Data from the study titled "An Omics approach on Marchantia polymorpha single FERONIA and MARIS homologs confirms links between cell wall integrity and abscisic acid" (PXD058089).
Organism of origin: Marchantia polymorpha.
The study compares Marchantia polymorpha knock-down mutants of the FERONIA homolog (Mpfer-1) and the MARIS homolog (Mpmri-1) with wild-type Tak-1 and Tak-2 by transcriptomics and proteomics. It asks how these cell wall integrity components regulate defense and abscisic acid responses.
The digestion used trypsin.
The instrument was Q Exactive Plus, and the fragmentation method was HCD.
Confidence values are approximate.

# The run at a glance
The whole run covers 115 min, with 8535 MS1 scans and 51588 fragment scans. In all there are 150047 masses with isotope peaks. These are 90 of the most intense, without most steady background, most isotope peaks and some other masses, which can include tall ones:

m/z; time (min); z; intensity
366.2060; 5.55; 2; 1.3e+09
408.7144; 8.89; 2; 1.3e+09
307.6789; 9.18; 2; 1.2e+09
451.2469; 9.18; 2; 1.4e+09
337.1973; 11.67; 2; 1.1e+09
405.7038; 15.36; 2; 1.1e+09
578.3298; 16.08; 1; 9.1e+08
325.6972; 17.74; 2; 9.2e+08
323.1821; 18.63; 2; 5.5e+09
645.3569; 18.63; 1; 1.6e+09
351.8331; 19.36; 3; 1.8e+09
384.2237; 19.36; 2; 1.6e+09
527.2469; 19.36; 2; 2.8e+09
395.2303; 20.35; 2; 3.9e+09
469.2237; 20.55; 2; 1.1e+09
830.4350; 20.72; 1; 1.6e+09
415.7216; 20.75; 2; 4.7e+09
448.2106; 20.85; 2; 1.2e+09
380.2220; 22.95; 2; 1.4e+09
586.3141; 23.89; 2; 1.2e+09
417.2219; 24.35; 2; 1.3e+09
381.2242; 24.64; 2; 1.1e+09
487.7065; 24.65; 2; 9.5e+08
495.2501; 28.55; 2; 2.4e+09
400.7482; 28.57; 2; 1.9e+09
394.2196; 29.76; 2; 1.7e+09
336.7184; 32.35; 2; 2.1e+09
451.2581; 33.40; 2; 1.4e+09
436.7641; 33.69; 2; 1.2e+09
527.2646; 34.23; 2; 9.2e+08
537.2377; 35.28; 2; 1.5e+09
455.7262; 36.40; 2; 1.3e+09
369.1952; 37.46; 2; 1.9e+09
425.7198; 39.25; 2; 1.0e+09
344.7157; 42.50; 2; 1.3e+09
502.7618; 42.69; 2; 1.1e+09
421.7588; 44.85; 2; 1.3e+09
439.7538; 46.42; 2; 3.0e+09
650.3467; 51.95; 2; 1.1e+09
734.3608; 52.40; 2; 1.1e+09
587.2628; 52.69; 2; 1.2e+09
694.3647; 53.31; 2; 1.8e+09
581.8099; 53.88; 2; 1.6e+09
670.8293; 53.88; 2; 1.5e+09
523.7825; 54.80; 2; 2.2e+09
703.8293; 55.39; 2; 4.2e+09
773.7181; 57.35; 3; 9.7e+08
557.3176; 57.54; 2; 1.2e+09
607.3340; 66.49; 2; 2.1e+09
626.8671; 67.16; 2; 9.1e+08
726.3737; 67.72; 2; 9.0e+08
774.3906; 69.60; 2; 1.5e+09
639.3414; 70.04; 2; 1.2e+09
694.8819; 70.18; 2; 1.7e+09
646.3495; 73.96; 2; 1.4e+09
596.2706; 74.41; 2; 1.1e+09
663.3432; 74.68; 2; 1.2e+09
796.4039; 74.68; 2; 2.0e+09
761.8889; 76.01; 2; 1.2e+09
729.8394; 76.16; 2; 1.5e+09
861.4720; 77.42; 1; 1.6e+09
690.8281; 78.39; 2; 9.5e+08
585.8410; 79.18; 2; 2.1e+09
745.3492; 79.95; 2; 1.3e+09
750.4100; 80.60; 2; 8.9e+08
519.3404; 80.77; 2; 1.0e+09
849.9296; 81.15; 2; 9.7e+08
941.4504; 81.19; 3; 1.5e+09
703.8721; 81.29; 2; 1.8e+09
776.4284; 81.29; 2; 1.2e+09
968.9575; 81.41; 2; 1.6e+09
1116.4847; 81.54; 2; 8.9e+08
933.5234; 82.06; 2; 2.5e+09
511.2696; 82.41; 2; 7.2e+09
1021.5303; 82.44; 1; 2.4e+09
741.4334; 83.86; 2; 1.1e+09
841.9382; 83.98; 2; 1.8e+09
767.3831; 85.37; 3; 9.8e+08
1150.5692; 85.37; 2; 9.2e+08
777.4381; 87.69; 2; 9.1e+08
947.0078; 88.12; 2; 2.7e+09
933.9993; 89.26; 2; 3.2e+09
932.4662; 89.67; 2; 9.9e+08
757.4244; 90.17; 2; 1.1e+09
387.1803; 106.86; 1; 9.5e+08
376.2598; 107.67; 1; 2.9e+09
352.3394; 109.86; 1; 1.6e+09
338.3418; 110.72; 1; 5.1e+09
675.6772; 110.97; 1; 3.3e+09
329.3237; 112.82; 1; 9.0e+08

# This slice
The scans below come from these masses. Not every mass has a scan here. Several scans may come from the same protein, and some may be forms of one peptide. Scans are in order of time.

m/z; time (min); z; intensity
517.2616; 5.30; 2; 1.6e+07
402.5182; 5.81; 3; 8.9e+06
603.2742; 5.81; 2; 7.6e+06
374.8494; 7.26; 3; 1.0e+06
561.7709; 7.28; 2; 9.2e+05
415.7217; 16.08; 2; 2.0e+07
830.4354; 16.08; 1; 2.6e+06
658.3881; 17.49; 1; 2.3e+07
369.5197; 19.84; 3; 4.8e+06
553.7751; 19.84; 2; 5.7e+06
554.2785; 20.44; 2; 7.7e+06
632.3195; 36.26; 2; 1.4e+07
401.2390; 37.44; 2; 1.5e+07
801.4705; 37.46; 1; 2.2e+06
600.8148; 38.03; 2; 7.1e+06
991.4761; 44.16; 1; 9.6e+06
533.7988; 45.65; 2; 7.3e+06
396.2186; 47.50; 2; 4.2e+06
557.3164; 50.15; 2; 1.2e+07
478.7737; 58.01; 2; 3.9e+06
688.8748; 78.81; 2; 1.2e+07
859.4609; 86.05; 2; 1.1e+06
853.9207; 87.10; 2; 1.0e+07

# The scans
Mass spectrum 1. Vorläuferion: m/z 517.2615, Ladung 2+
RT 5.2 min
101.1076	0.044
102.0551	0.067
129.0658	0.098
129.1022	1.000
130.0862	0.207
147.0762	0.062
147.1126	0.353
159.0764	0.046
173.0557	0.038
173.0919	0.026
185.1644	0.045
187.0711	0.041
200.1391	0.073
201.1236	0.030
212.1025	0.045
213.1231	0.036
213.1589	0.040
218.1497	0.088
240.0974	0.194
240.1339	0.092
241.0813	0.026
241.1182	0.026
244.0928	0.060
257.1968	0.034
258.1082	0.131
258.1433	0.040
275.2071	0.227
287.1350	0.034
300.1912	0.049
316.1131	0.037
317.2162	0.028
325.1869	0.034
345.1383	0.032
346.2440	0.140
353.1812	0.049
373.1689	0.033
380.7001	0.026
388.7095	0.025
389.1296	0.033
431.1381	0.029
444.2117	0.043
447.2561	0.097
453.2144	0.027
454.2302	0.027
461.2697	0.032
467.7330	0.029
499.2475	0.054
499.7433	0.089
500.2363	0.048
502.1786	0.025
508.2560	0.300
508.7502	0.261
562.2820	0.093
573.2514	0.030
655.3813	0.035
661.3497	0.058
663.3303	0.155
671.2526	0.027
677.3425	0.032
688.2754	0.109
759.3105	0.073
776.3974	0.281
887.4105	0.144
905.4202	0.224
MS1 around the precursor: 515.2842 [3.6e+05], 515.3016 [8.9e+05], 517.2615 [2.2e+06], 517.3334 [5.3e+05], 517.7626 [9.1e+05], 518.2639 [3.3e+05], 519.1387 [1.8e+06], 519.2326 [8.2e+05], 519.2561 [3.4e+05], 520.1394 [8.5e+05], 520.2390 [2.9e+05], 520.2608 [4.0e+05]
Proposed peptide: AEDDEAKKK (doubtful)
Assigned peaks:
101.1076  imm. K
102.0551  imm. E
129.1022  y1-H2O
130.0862  y1-NH3
147.1126  y1
173.0919  a2
257.1968  y2-H2O
275.2071  y2
316.1131  b3
431.1381  b4
444.2117  b8^2+
508.2560  prec-H2O^2+
508.7502  prec-NH3^2+
759.3105  b7
887.4105  b8

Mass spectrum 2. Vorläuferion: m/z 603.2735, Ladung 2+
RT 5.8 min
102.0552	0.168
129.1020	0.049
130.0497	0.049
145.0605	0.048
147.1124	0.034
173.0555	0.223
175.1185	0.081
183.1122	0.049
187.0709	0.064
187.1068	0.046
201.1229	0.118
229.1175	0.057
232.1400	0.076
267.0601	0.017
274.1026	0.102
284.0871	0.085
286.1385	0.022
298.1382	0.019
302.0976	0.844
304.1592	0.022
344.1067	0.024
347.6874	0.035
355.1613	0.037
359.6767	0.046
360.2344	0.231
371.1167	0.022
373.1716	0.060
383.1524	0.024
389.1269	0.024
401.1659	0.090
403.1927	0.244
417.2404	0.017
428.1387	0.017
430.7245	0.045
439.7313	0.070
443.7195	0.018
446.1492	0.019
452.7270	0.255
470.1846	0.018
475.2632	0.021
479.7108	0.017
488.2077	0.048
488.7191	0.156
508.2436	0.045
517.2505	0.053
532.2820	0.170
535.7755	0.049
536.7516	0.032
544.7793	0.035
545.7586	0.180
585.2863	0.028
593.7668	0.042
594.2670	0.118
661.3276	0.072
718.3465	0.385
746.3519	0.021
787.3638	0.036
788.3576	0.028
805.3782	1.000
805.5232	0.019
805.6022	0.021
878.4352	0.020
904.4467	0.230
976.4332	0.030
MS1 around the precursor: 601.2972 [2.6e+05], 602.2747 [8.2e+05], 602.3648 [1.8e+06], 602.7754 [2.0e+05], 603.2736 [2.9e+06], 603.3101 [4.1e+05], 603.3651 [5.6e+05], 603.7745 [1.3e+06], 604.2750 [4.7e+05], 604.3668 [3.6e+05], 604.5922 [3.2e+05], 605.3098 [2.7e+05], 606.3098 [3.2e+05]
Proposed peptide: DGEVSGEGDKGR (confident)
Assigned peaks:
102.0552  imm. E
145.0605  a2
173.0555  b2
175.1185  y1
187.0709  int GE
187.1068  int VS
201.1229  int EV-CO
229.1175  int EV
232.1400  y2
274.1026  a3
284.0871  b3-H2O
286.1385  int GEV
302.0976  b3
359.6767  y7^2+
360.2344  y3
373.1716  a4
383.1524  b4-H2O
401.1659  b4
403.1927  y8^2+
443.7195  y9-H2O^2+
452.7270  y9^2+
470.1846  b5-H2O
475.2632  y4
508.2436  y10-H2O^2+
517.2505  y10^2+
532.2820  y5
536.7516  y11-H2O^2+
545.7586  y11^2+
594.2670  prec-H2O^2+
661.3276  y6
718.3465  y7
787.3638  y8-H2O
788.3576  y8-NH3
805.3782  y8
904.4467  y9

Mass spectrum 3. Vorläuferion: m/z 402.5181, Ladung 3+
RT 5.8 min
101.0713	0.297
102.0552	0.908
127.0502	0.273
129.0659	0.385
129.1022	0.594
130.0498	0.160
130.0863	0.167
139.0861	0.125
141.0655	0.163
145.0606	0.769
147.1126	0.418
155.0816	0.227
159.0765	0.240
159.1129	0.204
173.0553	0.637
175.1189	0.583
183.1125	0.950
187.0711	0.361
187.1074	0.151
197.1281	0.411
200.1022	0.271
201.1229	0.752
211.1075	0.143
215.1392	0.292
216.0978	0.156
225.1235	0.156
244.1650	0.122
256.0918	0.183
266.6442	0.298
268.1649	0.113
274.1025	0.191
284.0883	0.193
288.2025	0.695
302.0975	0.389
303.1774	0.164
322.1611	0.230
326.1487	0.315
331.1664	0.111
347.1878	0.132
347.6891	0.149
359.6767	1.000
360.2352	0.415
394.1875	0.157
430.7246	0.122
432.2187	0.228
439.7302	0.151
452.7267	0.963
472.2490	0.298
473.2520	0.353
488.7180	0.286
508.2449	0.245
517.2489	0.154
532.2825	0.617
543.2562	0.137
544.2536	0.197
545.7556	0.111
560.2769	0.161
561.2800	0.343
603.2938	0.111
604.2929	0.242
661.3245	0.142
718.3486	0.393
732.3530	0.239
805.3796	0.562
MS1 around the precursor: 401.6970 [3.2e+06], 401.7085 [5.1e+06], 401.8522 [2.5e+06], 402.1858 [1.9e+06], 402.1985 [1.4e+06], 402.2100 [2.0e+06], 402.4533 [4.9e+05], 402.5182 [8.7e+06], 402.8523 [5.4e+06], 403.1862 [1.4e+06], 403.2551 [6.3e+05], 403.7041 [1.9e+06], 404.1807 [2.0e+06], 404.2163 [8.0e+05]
The same neutral mass as scan 2, at another charge and at about the same time. Recurring here: scan 2's y5, y6, y7, y7^2+, y8, y9^2+, y10^2+ and y11^2+.
Proposed peptide: DGEVSGEGDKGR (confident)
Assigned peaks:
102.0552  imm. E
145.0606  a2
173.0553  b2
175.1189  y1
266.6442  y5^2+
274.1025  a3
284.0883  b3-H2O
302.0975  b3
322.1611  y6-H2O^2+
331.1664  y6^2+
359.6767  y7^2+
360.2352  y3
394.1875  y8-H2O^2+
452.7267  y9^2+
508.2449  y10-H2O^2+
517.2489  y10^2+
532.2825  y5
545.7556  y11^2+
661.3245  y6
718.3486  y7
805.3796  y8

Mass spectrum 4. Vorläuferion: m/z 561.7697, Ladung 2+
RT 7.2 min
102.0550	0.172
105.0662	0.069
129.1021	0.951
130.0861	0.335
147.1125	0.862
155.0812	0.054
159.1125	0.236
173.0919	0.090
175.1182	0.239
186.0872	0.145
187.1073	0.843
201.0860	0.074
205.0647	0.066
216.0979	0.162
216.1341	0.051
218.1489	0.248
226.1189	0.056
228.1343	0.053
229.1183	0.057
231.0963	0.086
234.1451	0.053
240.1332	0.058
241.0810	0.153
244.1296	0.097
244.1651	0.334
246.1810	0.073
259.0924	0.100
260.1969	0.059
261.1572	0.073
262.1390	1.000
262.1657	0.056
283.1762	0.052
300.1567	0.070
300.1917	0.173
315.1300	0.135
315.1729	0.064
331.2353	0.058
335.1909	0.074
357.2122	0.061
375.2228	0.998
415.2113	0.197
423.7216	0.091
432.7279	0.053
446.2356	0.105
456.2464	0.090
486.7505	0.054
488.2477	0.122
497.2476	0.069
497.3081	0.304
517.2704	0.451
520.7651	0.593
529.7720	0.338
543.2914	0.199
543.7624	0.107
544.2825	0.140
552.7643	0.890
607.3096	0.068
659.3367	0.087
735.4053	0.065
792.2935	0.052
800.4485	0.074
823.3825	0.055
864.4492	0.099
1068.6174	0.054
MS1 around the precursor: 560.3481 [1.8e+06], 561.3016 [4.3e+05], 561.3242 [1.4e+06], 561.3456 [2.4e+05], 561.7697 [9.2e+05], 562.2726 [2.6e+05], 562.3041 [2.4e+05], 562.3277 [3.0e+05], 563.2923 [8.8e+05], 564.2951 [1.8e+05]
Proposed peptide: EEEKM[Oxidation]ELAK (confident)
Assigned peaks:
102.0550  a1
129.1021  y1-H2O
130.0861  y1-NH3
147.1125  y1
218.1489  y2
231.0963  a2
241.0810  b2-H2O
259.0924  b2
331.2353  y3
423.7216  y7-H2O^2+
432.7279  y7^2+
488.2477  y8-H2O^2+
497.2476  y8^2+
529.7720  prec-CH4SO^2+
552.7643  prec-H2O^2+
607.3096  y5
735.4053  y6
800.4485  y7-CH4SO
864.4492  y7

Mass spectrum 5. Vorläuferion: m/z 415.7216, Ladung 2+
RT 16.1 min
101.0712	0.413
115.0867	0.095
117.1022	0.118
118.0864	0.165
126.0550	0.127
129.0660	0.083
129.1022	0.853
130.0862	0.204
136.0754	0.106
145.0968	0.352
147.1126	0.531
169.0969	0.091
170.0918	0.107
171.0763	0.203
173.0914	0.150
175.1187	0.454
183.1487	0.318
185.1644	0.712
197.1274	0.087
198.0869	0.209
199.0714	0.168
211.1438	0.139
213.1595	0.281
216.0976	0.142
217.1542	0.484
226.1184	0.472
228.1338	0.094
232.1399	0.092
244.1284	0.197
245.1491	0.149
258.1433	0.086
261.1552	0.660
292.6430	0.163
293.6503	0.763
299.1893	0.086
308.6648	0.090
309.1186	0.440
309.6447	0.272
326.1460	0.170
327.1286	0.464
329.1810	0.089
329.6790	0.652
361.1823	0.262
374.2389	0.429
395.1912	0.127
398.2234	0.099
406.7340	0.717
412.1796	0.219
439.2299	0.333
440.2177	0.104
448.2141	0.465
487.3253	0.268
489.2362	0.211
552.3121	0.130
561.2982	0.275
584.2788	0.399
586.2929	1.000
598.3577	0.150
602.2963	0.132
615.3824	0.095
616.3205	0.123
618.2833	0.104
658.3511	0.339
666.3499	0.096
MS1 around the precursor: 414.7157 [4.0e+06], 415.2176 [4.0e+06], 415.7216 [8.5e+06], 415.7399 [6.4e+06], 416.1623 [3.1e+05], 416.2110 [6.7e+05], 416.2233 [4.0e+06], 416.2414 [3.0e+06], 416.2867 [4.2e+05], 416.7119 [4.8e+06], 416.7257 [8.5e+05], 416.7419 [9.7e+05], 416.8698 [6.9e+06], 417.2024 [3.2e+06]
Proposed peptide: TAPLSEGR (confident)
Assigned peaks:
145.0968  a2
173.0914  b2
175.1187  y1
216.0976  y4-NH3^2+
232.1399  y2
329.6790  y6^2+
361.1823  y3
448.2141  y4
561.2982  y5
658.3511  y6

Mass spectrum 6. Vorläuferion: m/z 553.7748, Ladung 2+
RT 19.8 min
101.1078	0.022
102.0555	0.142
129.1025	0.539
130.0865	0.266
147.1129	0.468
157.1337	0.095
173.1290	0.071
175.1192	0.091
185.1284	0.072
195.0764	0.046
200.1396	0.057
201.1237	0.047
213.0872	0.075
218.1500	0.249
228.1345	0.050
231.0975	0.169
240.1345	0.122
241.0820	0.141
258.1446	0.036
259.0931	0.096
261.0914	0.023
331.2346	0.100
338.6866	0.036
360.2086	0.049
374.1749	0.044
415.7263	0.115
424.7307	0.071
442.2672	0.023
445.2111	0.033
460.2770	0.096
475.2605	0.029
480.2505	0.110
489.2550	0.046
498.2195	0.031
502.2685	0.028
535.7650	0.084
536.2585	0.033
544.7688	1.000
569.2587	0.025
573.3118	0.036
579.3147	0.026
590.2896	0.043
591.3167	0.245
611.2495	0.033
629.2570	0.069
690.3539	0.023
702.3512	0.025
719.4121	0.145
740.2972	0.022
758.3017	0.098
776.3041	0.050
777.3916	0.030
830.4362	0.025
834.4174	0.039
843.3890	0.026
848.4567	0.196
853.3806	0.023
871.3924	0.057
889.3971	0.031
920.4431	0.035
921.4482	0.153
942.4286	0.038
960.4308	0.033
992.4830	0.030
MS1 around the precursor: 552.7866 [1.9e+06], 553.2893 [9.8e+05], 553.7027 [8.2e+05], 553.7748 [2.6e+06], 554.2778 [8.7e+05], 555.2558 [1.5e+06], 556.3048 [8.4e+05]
Relative to scan 4, the neutral mass is about 15.99 Da lighter. The peaks in common include scan 4's b2, y1, y2 and y3. Moved by the same mass, divided by the ion's charge: scan 4's y5 to 591.3167, y6 to 719.4121, y7 to 848.4567, y7^2+ to 424.7307, y8^2+ to 489.2550.
Proposed peptide: EEEKMELAK (confident)
Assigned peaks:
101.1078  imm. K
102.0555  a1
129.1025  y1-H2O
130.0865  y1-NH3
147.1129  y1
157.1337  int LA-CO
185.1284  int LA
200.1396  y2-H2O
201.1237  y2-NH3
218.1500  y2
231.0975  a2
240.1345  int EK-H2O
241.0820  b2-H2O
258.1446  int EK
259.0931  b2
261.0914  int ME
331.2346  y3
360.2086  y6^2+
374.1749  int MEL
415.7263  y7-H2O^2+
424.7307  y7^2+
442.2672  y4-H2O
445.2111  int MELA
460.2770  y4
480.2505  y8-H2O^2+
489.2550  y8^2+
498.2195  b4-H2O
502.2685  int KMEL
544.7688  prec-H2O^2+
573.3118  y5-H2O
591.3167  y5
629.2570  b5-H2O
719.4121  y6
758.3017  b6-H2O
848.4567  y7
871.3924  b7-H2O
889.3971  b7
942.4286  b8-H2O
960.4308  b8

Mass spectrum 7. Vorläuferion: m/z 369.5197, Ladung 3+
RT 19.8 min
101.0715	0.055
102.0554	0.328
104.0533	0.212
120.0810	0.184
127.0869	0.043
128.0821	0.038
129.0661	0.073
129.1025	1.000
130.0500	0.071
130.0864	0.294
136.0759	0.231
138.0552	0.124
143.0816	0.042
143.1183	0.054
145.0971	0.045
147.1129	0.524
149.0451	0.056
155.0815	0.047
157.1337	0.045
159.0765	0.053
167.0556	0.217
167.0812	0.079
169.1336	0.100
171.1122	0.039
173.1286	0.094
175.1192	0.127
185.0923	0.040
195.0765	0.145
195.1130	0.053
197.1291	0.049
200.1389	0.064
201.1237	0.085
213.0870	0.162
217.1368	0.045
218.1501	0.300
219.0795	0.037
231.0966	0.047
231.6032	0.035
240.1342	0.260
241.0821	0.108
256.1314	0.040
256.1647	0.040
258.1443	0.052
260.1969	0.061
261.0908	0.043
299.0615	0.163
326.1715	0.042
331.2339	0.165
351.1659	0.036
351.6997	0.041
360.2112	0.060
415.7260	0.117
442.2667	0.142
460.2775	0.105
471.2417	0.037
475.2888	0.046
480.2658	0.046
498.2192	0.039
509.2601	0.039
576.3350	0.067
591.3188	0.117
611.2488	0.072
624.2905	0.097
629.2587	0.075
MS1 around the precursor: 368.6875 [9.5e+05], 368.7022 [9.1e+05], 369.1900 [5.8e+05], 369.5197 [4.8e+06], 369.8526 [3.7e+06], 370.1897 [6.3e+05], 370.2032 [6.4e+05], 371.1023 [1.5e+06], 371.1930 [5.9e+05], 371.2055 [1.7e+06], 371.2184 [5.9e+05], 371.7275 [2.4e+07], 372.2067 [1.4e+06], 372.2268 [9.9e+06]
Same neutral mass as scan 6, at another charge and at about the same time. Shared peaks include scan 6's y1, y2, y3, y4, y5 and y6^2+.
Proposed peptide: EEEKMELAK (confident)
Assigned peaks:
102.0554  a1
104.0533  imm. M
129.1025  y1-H2O
130.0864  y1-NH3
147.1129  y1
200.1389  y2-H2O
201.1237  y2-NH3
218.1501  y2
231.0966  a2
241.0821  b2-H2O
331.2339  y3
351.6997  y6-NH3^2+
360.2112  y6^2+
415.7260  y7-H2O^2+
442.2667  y4-H2O
460.2775  y4
498.2192  b4-H2O
591.3188  y5
629.2587  b5-H2O

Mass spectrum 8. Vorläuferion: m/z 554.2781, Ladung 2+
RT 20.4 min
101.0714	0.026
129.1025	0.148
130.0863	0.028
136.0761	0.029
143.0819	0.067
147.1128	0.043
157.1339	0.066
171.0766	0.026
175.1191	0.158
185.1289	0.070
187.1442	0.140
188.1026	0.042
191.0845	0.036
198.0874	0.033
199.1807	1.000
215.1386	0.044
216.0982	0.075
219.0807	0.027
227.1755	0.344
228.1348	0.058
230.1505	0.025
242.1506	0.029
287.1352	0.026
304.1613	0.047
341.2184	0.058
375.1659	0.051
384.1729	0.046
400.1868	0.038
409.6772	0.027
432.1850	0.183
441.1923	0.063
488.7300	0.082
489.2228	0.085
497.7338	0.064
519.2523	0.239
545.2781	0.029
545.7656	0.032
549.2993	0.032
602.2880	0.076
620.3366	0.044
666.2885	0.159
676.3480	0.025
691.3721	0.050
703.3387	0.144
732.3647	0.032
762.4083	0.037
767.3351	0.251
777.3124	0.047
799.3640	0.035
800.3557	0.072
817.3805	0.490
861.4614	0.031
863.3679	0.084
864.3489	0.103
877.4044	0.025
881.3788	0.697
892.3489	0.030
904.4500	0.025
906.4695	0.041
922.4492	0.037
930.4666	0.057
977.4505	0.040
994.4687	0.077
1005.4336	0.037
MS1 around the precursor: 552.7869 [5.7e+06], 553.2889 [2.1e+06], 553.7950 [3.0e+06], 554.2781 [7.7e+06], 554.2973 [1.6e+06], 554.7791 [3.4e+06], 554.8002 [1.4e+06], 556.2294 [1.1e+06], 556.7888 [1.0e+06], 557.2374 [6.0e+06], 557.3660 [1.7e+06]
Proposed peptide: LLNTM[Oxidation]SQER (confident)
Assigned peaks:
101.0714  imm. Q
175.1191  y1
188.1026  int NT-CO
198.0874  int NT-H2O
199.1807  a2
216.0982  int NT
227.1755  b2
228.1348  int LN
287.1352  y2-NH3
304.1613  y2
341.2184  b3
375.1659  y6-H2O^2+
384.1729  y6^2+
432.1850  y7-H2O^2+
441.1923  y7^2+
488.7300  y8-H2O^2+
489.2228  y8-NH3^2+
497.7338  y8^2+
519.2523  y4
545.7656  prec-NH3^2+
602.2880  y5-CH4SO
666.2885  y5
703.3387  y6-CH4SO
767.3351  y6
817.3805  y7-CH4SO
863.3679  y7-H2O
864.3489  y7-NH3
881.3788  y7
930.4666  y8-CH4SO
994.4687  y8

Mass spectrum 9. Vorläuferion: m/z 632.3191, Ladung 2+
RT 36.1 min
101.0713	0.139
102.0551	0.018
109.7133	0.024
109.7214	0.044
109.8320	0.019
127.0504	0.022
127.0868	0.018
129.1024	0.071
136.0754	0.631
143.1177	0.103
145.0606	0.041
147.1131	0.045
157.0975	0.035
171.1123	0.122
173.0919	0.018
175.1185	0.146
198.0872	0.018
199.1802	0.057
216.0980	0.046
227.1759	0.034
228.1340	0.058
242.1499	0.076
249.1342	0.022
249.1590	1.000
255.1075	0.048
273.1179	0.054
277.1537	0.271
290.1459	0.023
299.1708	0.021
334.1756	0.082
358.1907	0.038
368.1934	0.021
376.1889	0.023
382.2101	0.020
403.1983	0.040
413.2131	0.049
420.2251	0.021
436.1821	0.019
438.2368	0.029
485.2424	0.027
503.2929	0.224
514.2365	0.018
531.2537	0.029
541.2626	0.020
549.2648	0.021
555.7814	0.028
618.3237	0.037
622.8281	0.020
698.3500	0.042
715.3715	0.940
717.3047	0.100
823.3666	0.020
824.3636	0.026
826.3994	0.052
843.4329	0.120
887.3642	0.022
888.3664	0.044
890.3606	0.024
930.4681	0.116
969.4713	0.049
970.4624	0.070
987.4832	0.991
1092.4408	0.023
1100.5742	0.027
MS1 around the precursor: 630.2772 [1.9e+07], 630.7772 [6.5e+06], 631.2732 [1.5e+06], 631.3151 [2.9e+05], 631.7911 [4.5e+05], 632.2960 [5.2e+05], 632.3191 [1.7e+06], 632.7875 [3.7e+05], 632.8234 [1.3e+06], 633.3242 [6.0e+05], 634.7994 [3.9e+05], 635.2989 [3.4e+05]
Proposed peptide: YIGSQPDSQIR (confident)
Assigned peaks:
101.0713  imm. Q
127.0504  int GS-H2O
136.0754  imm. Y
143.1177  int IG-CO
145.0606  int GS
171.1123  int IG
175.1185  y1
198.0872  int SQ-H2O
216.0980  int SQ
242.1499  int QI
249.1590  a2
255.1075  int GSQ-H2O
273.1179  int GSQ
277.1537  b2
334.1756  b3
358.1907  y6^2+
403.1983  b4-H2O
413.2131  y7-H2O^2+
485.2424  y9-H2O^2+
503.2929  y4
531.2537  b5-H2O
541.2626  int PDSQI
549.2648  b5
618.3237  y5
698.3500  y6-NH3
715.3715  y6
826.3994  y7-NH3
843.4329  y7
930.4681  y8
969.4713  y9-H2O
970.4624  y9-NH3
987.4832  y9
1100.5742  y10

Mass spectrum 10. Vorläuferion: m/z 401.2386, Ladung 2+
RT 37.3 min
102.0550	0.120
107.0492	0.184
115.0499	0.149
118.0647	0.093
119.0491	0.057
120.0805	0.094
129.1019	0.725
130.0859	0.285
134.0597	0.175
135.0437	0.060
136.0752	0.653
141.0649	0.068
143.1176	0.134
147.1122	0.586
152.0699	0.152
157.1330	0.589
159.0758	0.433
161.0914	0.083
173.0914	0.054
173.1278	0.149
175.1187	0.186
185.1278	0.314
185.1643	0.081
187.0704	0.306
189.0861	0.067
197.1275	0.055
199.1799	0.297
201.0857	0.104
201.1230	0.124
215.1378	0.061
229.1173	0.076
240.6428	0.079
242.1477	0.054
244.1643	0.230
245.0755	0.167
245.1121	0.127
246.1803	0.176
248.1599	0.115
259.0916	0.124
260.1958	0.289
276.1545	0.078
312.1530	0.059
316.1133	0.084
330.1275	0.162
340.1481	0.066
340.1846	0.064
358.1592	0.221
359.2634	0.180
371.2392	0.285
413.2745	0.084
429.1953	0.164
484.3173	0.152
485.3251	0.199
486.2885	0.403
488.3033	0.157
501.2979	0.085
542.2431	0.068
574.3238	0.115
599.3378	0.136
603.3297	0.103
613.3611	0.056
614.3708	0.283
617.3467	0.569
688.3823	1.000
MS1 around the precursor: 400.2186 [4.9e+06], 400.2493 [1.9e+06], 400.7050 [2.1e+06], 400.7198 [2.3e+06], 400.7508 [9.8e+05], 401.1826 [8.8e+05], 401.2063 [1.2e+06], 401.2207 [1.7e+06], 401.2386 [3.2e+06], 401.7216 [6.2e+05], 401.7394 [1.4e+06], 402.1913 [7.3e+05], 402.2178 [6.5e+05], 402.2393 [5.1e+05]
Proposed peptide: LAEEVLK (confident)
Assigned peaks:
102.0550  imm. E
129.1019  y1-H2O
130.0859  y1-NH3
147.1122  y1
157.1330  a2
185.1278  b2
260.1958  y2
330.1275  int AEE
340.1481  int EEV-H2O
358.1592  int EEV
359.2634  y3
488.3033  y4
599.3378  y5-H2O
617.3467  y5
688.3823  y6
Another precursor seems to contribute: DAELPVR [z=2] - y1 175.1187, b2 187.0704, b3 316.1133, y3 371.2392, b4 429.1953, y5 613.3611

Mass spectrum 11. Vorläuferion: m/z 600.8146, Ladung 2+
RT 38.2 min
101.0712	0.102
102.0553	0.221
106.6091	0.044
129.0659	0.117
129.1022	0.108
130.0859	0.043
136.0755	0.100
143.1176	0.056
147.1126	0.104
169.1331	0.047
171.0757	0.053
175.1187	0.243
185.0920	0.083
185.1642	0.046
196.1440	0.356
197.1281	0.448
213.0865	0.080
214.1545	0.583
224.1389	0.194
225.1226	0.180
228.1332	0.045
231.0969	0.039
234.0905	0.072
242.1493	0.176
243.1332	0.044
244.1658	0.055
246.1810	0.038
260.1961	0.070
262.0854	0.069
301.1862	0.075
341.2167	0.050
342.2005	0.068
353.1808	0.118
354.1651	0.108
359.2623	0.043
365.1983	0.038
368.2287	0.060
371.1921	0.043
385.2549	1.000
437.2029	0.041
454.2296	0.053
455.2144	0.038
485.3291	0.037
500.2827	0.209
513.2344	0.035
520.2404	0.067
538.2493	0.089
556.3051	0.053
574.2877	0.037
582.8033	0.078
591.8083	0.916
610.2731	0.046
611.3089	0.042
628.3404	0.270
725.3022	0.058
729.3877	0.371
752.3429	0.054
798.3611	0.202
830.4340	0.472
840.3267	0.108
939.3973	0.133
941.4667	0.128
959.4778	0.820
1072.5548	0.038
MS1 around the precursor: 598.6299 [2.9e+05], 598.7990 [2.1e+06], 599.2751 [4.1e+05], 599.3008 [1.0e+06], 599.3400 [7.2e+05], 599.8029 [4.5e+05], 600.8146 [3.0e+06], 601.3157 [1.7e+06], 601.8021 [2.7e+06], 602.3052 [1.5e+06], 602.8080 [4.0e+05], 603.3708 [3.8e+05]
Proposed peptide: QIETTQDPIR (confident)
Assigned peaks:
101.0712  a1
102.0553  imm. E
175.1187  y1
185.0920  int DP-CO
213.0865  int DP
214.1545  a2
224.1389  b2-H2O
225.1226  b2-NH3
231.0969  int ET
242.1493  b2
243.1332  int IE
353.1808  b3-H2O
354.1651  b3-NH3
365.1983  y6^2+
368.2287  y3-NH3
371.1921  b3
385.2549  y3
454.2296  b4-H2O
455.2144  b4-NH3
500.2827  y4
591.8083  prec-H2O^2+
611.3089  y5-NH3
628.3404  y5
729.3877  y6
798.3611  b7-H2O
830.4340  y7
941.4667  y8-H2O
959.4778  y8
1072.5548  y9
Another precursor seems to contribute: C[Carbamidomethyl]TVDDFC[Carbamidomethyl]QR [z=2] - b2 262.0854, y4 610.2731, y5 725.3022, y6 840.3267, y7 939.3973

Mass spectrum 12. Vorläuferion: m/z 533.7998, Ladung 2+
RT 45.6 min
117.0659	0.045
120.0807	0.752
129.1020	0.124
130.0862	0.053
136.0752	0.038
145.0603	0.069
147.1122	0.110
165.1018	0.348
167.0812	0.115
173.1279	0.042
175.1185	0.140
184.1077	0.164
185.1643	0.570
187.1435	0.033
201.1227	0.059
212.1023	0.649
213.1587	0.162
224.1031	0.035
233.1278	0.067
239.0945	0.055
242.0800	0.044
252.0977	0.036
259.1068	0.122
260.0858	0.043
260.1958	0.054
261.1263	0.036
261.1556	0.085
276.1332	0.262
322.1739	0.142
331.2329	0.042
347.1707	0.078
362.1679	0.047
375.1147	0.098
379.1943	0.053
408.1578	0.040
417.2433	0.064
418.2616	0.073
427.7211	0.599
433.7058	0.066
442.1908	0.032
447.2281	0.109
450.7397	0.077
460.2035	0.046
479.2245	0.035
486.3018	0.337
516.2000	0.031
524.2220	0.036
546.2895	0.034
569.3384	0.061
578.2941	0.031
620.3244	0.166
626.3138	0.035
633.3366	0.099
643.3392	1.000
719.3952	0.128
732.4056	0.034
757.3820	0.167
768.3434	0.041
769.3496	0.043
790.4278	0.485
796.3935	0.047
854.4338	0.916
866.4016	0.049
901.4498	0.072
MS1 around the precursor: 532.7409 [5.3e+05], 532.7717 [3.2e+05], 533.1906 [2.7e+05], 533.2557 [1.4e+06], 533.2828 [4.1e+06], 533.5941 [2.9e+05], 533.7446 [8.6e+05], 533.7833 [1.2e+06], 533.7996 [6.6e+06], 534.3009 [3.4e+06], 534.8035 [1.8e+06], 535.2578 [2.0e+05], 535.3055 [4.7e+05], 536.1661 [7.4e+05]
Proposed peptide: IVPNPELER (confident)
Assigned peaks:
175.1185  y1
184.1077  int PN-CO
185.1643  a2
212.1023  int PN
213.1587  b2
322.1739  y5^2+
379.1943  y6^2+
417.2433  y3
427.7211  y7^2+
546.2895  y4
626.3138  y5-NH3
643.3392  y5
757.3820  y6
854.4338  y7
Another precursor seems to contribute: FQAVSDSALK [z=2] - y1 147.1122, y2 260.1958, b2 276.1332, y3 331.2329, b3 347.1707, y4 418.2616, y6 620.3244, y7 719.3952, y8 790.4278

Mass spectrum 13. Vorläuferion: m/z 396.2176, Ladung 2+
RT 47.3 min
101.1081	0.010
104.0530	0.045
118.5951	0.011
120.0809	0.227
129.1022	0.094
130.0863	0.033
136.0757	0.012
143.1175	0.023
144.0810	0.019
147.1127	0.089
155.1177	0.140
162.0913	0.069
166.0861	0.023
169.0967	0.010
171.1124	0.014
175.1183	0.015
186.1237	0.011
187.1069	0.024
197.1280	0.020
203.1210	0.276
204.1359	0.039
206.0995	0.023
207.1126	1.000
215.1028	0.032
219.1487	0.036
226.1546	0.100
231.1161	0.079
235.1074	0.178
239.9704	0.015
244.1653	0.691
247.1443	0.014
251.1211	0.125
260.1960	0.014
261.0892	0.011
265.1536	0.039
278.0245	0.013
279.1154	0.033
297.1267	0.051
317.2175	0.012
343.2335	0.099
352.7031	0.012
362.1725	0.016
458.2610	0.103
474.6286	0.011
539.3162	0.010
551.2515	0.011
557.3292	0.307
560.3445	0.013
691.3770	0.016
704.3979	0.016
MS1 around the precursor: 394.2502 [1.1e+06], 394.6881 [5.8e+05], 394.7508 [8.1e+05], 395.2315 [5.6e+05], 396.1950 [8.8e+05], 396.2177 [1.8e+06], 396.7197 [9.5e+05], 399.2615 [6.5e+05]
Proposed peptide: SFVDVPK (confident)
Assigned peaks:
101.1081  imm. K
120.0809  imm. F
129.1022  y1-H2O
130.0863  y1-NH3
147.1127  y1
187.1069  int VD-CO
197.1280  int VP
207.1126  a2
215.1028  int VD
219.1487  int FV-CO
226.1546  y2-H2O
235.1074  b2
244.1653  y2
247.1443  int FV
343.2335  y3
352.7031  y6^2+
362.1725  int FVD
458.2610  y4
539.3162  y5-H2O
557.3292  y5
704.3979  y6

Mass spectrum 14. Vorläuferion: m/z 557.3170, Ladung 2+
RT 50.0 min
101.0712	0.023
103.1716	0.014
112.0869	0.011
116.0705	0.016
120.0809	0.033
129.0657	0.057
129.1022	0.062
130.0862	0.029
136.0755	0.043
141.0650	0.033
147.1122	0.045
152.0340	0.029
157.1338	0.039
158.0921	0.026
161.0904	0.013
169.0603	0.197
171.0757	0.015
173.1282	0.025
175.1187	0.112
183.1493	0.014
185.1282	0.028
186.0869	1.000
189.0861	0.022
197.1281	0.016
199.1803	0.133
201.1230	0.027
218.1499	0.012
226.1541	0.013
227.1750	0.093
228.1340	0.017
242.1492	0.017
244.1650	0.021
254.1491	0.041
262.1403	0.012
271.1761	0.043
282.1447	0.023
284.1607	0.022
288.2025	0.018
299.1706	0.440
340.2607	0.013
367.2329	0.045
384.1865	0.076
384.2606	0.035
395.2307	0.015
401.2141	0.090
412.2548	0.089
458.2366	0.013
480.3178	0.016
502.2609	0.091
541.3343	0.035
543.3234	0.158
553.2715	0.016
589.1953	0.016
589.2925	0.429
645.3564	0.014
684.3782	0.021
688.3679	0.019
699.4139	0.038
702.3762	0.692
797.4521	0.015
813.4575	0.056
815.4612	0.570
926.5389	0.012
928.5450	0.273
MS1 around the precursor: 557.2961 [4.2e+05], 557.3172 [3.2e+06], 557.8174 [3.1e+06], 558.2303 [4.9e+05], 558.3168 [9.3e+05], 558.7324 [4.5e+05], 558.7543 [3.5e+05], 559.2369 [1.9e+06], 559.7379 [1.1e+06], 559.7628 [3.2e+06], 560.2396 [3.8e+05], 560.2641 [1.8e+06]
Proposed peptide: GQIIISTPER (confident)
Assigned peaks:
101.0712  imm. Q
112.0869  imm. R-NH3
158.0921  a2
169.0603  b2-NH3
173.1282  int IS-CO
175.1187  y1
186.0869  b2
199.1803  int II-CO
201.1230  int IS
227.1750  int II
242.1492  int QI
271.1761  a3
282.1447  b3-NH3
299.1706  b3
340.2607  int III
384.1865  y3-NH3
384.2606  a4
395.2307  b4-NH3
401.2141  y3
412.2548  b4
502.2609  y4
589.2925  y5
702.3762  y6
797.4521  y7-H2O
815.4612  y7
928.5450  y8
Another precursor seems to contribute: STLNGVPIASR [z=2] - b2 189.0861, y5 543.3234, y7 699.4139, y8 813.4575, y9 926.5389

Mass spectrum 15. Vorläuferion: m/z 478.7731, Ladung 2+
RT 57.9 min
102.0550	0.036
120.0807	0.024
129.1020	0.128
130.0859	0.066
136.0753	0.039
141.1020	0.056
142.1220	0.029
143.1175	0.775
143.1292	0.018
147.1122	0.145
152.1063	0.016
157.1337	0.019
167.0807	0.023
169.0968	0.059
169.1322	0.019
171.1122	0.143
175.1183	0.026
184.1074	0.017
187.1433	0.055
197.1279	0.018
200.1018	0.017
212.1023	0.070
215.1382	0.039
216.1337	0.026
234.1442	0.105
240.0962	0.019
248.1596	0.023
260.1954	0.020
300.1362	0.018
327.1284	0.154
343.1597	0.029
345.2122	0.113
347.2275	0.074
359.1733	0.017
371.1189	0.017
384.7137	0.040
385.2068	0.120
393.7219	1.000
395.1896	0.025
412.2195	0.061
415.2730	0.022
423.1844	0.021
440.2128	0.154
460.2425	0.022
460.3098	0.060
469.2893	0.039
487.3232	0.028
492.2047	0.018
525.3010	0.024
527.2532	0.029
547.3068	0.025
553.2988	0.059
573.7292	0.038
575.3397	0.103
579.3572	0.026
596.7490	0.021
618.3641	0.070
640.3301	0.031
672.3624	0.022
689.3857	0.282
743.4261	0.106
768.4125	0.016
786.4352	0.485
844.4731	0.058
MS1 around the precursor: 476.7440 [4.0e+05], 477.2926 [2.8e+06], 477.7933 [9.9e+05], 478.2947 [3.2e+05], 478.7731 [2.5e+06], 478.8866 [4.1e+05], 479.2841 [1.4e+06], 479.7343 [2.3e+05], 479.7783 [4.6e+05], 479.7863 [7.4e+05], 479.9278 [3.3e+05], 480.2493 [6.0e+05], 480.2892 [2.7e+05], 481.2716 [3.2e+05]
Proposed peptide: GIPNDILSK (confident)
Assigned peaks:
129.1020  y1-H2O
130.0859  y1-NH3
143.1175  a2
147.1122  y1
171.1122  b2
184.1074  int PN-CO
212.1023  int PN
216.1337  y2-H2O
234.1442  y2
327.1284  int PND
343.1597  int NDI
347.2275  y3
384.7137  y7-H2O^2+
385.2068  y7-NH3^2+
393.7219  y7^2+
440.2128  int IPND
460.3098  y4
553.2988  int PNDIL
575.3397  y5
640.3301  int PNDILS
672.3624  y6-NH3
689.3857  y6
768.4125  y7-H2O
786.4352  y7

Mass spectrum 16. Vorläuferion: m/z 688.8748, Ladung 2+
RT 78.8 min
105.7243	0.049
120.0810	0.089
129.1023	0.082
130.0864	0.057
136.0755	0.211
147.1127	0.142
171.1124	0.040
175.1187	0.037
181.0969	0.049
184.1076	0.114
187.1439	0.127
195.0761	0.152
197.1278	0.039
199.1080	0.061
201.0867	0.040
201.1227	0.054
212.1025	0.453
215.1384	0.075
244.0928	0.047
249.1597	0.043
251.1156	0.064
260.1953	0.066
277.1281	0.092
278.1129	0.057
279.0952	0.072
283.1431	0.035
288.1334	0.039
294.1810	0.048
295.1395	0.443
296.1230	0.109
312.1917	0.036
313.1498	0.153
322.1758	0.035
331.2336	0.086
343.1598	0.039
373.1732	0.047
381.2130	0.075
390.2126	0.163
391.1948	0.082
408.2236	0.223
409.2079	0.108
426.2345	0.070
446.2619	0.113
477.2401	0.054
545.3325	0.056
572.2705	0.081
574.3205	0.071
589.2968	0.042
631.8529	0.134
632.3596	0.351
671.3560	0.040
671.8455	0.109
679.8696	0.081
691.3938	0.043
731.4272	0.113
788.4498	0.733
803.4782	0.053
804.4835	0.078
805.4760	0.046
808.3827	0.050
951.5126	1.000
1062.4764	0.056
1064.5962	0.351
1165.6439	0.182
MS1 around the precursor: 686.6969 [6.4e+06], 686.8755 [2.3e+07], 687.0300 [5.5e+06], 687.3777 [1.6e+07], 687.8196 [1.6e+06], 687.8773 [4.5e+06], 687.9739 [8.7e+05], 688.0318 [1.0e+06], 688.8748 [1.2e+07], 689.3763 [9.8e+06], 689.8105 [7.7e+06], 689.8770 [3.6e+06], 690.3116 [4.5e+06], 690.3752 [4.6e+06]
Proposed peptide: NPTLYGVSVDALK (confident)
Assigned peaks:
129.1023  y1-H2O
130.0864  y1-NH3
136.0755  imm. Y
147.1127  y1
171.1124  int PT-CO
181.0969  int PT-H2O
184.1076  a2
187.1439  int TL-CO
195.0761  b2-NH3
197.1278  int TL-H2O
199.1080  int PT
212.1025  b2
215.1384  int TL
260.1953  y2
294.1810  int PTL-H2O
295.1395  b3-H2O
296.1230  b3-NH3
312.1917  int PTL
313.1498  b3
331.2336  y3
373.1732  int SVDA
408.2236  b4-H2O
409.2079  b4-NH3
426.2345  b4
446.2619  y4
545.3325  y5
572.2705  b5-NH3
574.3205  y11-H2O^2+
589.2968  b5
631.8529  y12^2+
632.3596  y6
679.8696  prec-H2O^2+
731.4272  y7
788.4498  y8
951.5126  y9
1064.5962  y10
1165.6439  y11

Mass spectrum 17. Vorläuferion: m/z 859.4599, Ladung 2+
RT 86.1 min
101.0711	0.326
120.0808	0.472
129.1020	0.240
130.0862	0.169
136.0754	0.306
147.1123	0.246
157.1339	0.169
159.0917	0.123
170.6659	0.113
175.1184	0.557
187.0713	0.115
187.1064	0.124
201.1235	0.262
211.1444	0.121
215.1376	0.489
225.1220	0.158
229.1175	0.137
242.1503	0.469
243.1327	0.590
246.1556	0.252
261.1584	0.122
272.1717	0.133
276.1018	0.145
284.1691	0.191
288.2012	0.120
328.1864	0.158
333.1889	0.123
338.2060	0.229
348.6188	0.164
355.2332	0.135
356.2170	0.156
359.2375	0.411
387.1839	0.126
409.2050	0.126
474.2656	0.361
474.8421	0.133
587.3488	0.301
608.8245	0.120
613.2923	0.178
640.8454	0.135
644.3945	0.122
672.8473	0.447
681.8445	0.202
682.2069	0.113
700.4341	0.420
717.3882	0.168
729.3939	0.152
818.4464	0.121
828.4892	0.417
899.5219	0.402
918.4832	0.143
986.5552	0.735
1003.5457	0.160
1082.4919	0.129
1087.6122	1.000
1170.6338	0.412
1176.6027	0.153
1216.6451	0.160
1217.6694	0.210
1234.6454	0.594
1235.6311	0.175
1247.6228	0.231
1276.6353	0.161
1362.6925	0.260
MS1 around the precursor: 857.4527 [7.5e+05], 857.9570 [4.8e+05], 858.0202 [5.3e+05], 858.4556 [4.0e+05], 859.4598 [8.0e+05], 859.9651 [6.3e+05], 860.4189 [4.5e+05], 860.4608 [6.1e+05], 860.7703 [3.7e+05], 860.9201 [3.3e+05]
Proposed peptide: ELLQM[Oxidation]TSAQLLDIAR (confident)
Assigned peaks:
101.0711  imm. Q
175.1184  y1
201.1235  int LD-CO
215.1376  a2
225.1220  b2-H2O
229.1175  int LD
242.1503  int LQ
243.1327  b2
246.1556  y2
276.1018  int QM[Oxidation]
338.2060  b3-H2O
355.2332  int LLQ
356.2170  b3
359.2375  y3
474.2656  y4
587.3488  y5
608.8245  y11-H2O^2+
613.2923  b5-H2O
672.8473  y12-H2O^2+
681.8445  y12^2+
700.4341  y6
729.3939  y13-H2O^2+
828.4892  y7
899.5219  y8
986.5552  y9
1087.6122  y10
1216.6451  y11-H2O
1234.6454  y11
1362.6925  y12

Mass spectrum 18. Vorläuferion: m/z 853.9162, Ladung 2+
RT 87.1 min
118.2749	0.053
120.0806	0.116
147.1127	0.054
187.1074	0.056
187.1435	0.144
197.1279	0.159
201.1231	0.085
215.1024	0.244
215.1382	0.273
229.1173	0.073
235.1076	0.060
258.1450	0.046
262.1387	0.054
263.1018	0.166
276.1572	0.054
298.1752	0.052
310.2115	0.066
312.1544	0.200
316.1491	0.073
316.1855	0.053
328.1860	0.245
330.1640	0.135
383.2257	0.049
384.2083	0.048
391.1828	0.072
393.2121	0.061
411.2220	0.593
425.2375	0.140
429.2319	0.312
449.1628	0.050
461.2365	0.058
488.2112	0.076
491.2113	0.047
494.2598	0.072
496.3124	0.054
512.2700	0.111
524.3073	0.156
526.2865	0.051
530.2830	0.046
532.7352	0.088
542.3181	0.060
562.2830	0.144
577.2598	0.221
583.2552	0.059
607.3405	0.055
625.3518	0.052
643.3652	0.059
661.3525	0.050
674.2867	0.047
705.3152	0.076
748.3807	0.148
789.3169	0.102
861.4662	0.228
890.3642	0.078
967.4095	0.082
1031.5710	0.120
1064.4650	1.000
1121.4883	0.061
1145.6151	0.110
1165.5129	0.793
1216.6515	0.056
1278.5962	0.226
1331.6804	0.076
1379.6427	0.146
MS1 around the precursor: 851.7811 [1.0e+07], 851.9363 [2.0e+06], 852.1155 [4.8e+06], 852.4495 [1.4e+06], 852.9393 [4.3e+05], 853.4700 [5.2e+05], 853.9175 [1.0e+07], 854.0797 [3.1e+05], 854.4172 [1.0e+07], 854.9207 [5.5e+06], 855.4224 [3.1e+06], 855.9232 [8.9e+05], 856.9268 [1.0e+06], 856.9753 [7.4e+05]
Proposed peptide: VDLTITPDFQWDEK (confident)
Assigned peaks:
120.0806  imm. F
147.1127  y1
187.1074  a2
187.1435  int LT-CO
197.1279  int LT-H2O
201.1231  int DL-CO
215.1024  b2
215.1382  int LT
229.1173  int DL
258.1450  y2-H2O
276.1572  y2
298.1752  int TIT-H2O
312.1544  int DLT-H2O
316.1855  int TIT
328.1860  b3
330.1640  int DLT
391.1828  y3
411.2220  b4-H2O
429.2319  b4
488.2112  int PDFQ
524.3073  b5-H2O
532.7352  y8^2+
542.3181  b5
577.2598  y4
583.2552  y9^2+
625.3518  b6-H2O
643.3652  b6
674.2867  int PDFQW
705.3152  y5
789.3169  int PDFQWD
967.4095  y7
1064.4650  y8
1165.5129  y9
1278.5962  y10
1379.6427  y11
Another precursor seems to contribute: FDIDANGILSVTAQDK [z=2] - y2 262.1387, b2 263.1018, y4 461.2365, b4 491.2113, y5 562.2830, y6 661.3525, y7 748.3807, y8 861.4662, y10 1031.5710, y11 1145.6151, y12 1216.6515, y13 1331.6804

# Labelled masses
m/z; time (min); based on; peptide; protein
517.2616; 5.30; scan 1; AEDDEAKKK (only a guess); RNA helicase (A0A176VG96), if the peptide is right
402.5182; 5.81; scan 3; DGEVSGEGDKGR; RNA helicase (A0A176VG96)
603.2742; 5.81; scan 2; DGEVSGEGDKGR; RNA helicase (A0A176VG96)
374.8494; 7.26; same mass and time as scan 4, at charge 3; EEEKM[Oxidation]ELAK; RNA helicase (A0A176VG96)
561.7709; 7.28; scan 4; EEEKM[Oxidation]ELAK; RNA helicase (A0A176VG96)
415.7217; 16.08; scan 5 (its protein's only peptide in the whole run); TAPLSEGR; Rieske domain-containing protein (A0AAF6BRS0) (rests on one peptide)
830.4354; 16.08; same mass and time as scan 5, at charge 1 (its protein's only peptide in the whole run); TAPLSEGR; Rieske domain-containing protein (A0AAF6BRS0) (rests on one peptide)
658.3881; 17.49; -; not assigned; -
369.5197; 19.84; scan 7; EEEKMELAK; RNA helicase (A0A176VG96)
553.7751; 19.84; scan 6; EEEKMELAK; RNA helicase (A0A176VG96)
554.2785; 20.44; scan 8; LLNTM[Oxidation]SQER; RNA helicase (A0A176VG96)
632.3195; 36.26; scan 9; YIGSQPDSQIR; RNA helicase (A0A176VG96)
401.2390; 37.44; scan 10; LAEEVLK; RNA helicase (A0A176VG96)
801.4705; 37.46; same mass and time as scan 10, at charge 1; LAEEVLK; RNA helicase (A0A176VG96)
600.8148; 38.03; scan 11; QIETTQDPIR; RNA helicase (A0A176VG96)
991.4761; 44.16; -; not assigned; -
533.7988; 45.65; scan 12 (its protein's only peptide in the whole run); IVPNPELER; Choline transporter-like protein (A0A176WA35) (rests on one peptide)
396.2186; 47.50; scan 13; SFVDVPK; RNA helicase (A0A176VG96)
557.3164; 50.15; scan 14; GQIIISTPER; RNA helicase (A0A176VG96)
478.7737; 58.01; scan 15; GIPNDILSK; RNA helicase (A0A176VG96)
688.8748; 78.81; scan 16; NPTLYGVSVDALK; RNA helicase (A0A176VG96)
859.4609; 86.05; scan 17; ELLQM[Oxidation]TSAQLLDIAR; RNA helicase (A0A176VG96)
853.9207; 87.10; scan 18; VDLTITPDFQWDEK; RNA helicase (A0A176VG96)

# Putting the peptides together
- Scans 2, 3, 4, 6, 7, 8, 9, 10, 11, 13, 14, 15, 16, 17 and 18: 12 peptides of RNA helicase (AXG93_1130s1780, A0A176VG96). These scans cover residues 86-92, 173-181, 299-305, 404-415, 664-673, 958-970, 1057-1065, 1160-1168, 1226-1239, 1450-1459, 1504-1514 and 2028-2042 of its 2178 residues. Scan 1 may belong here too.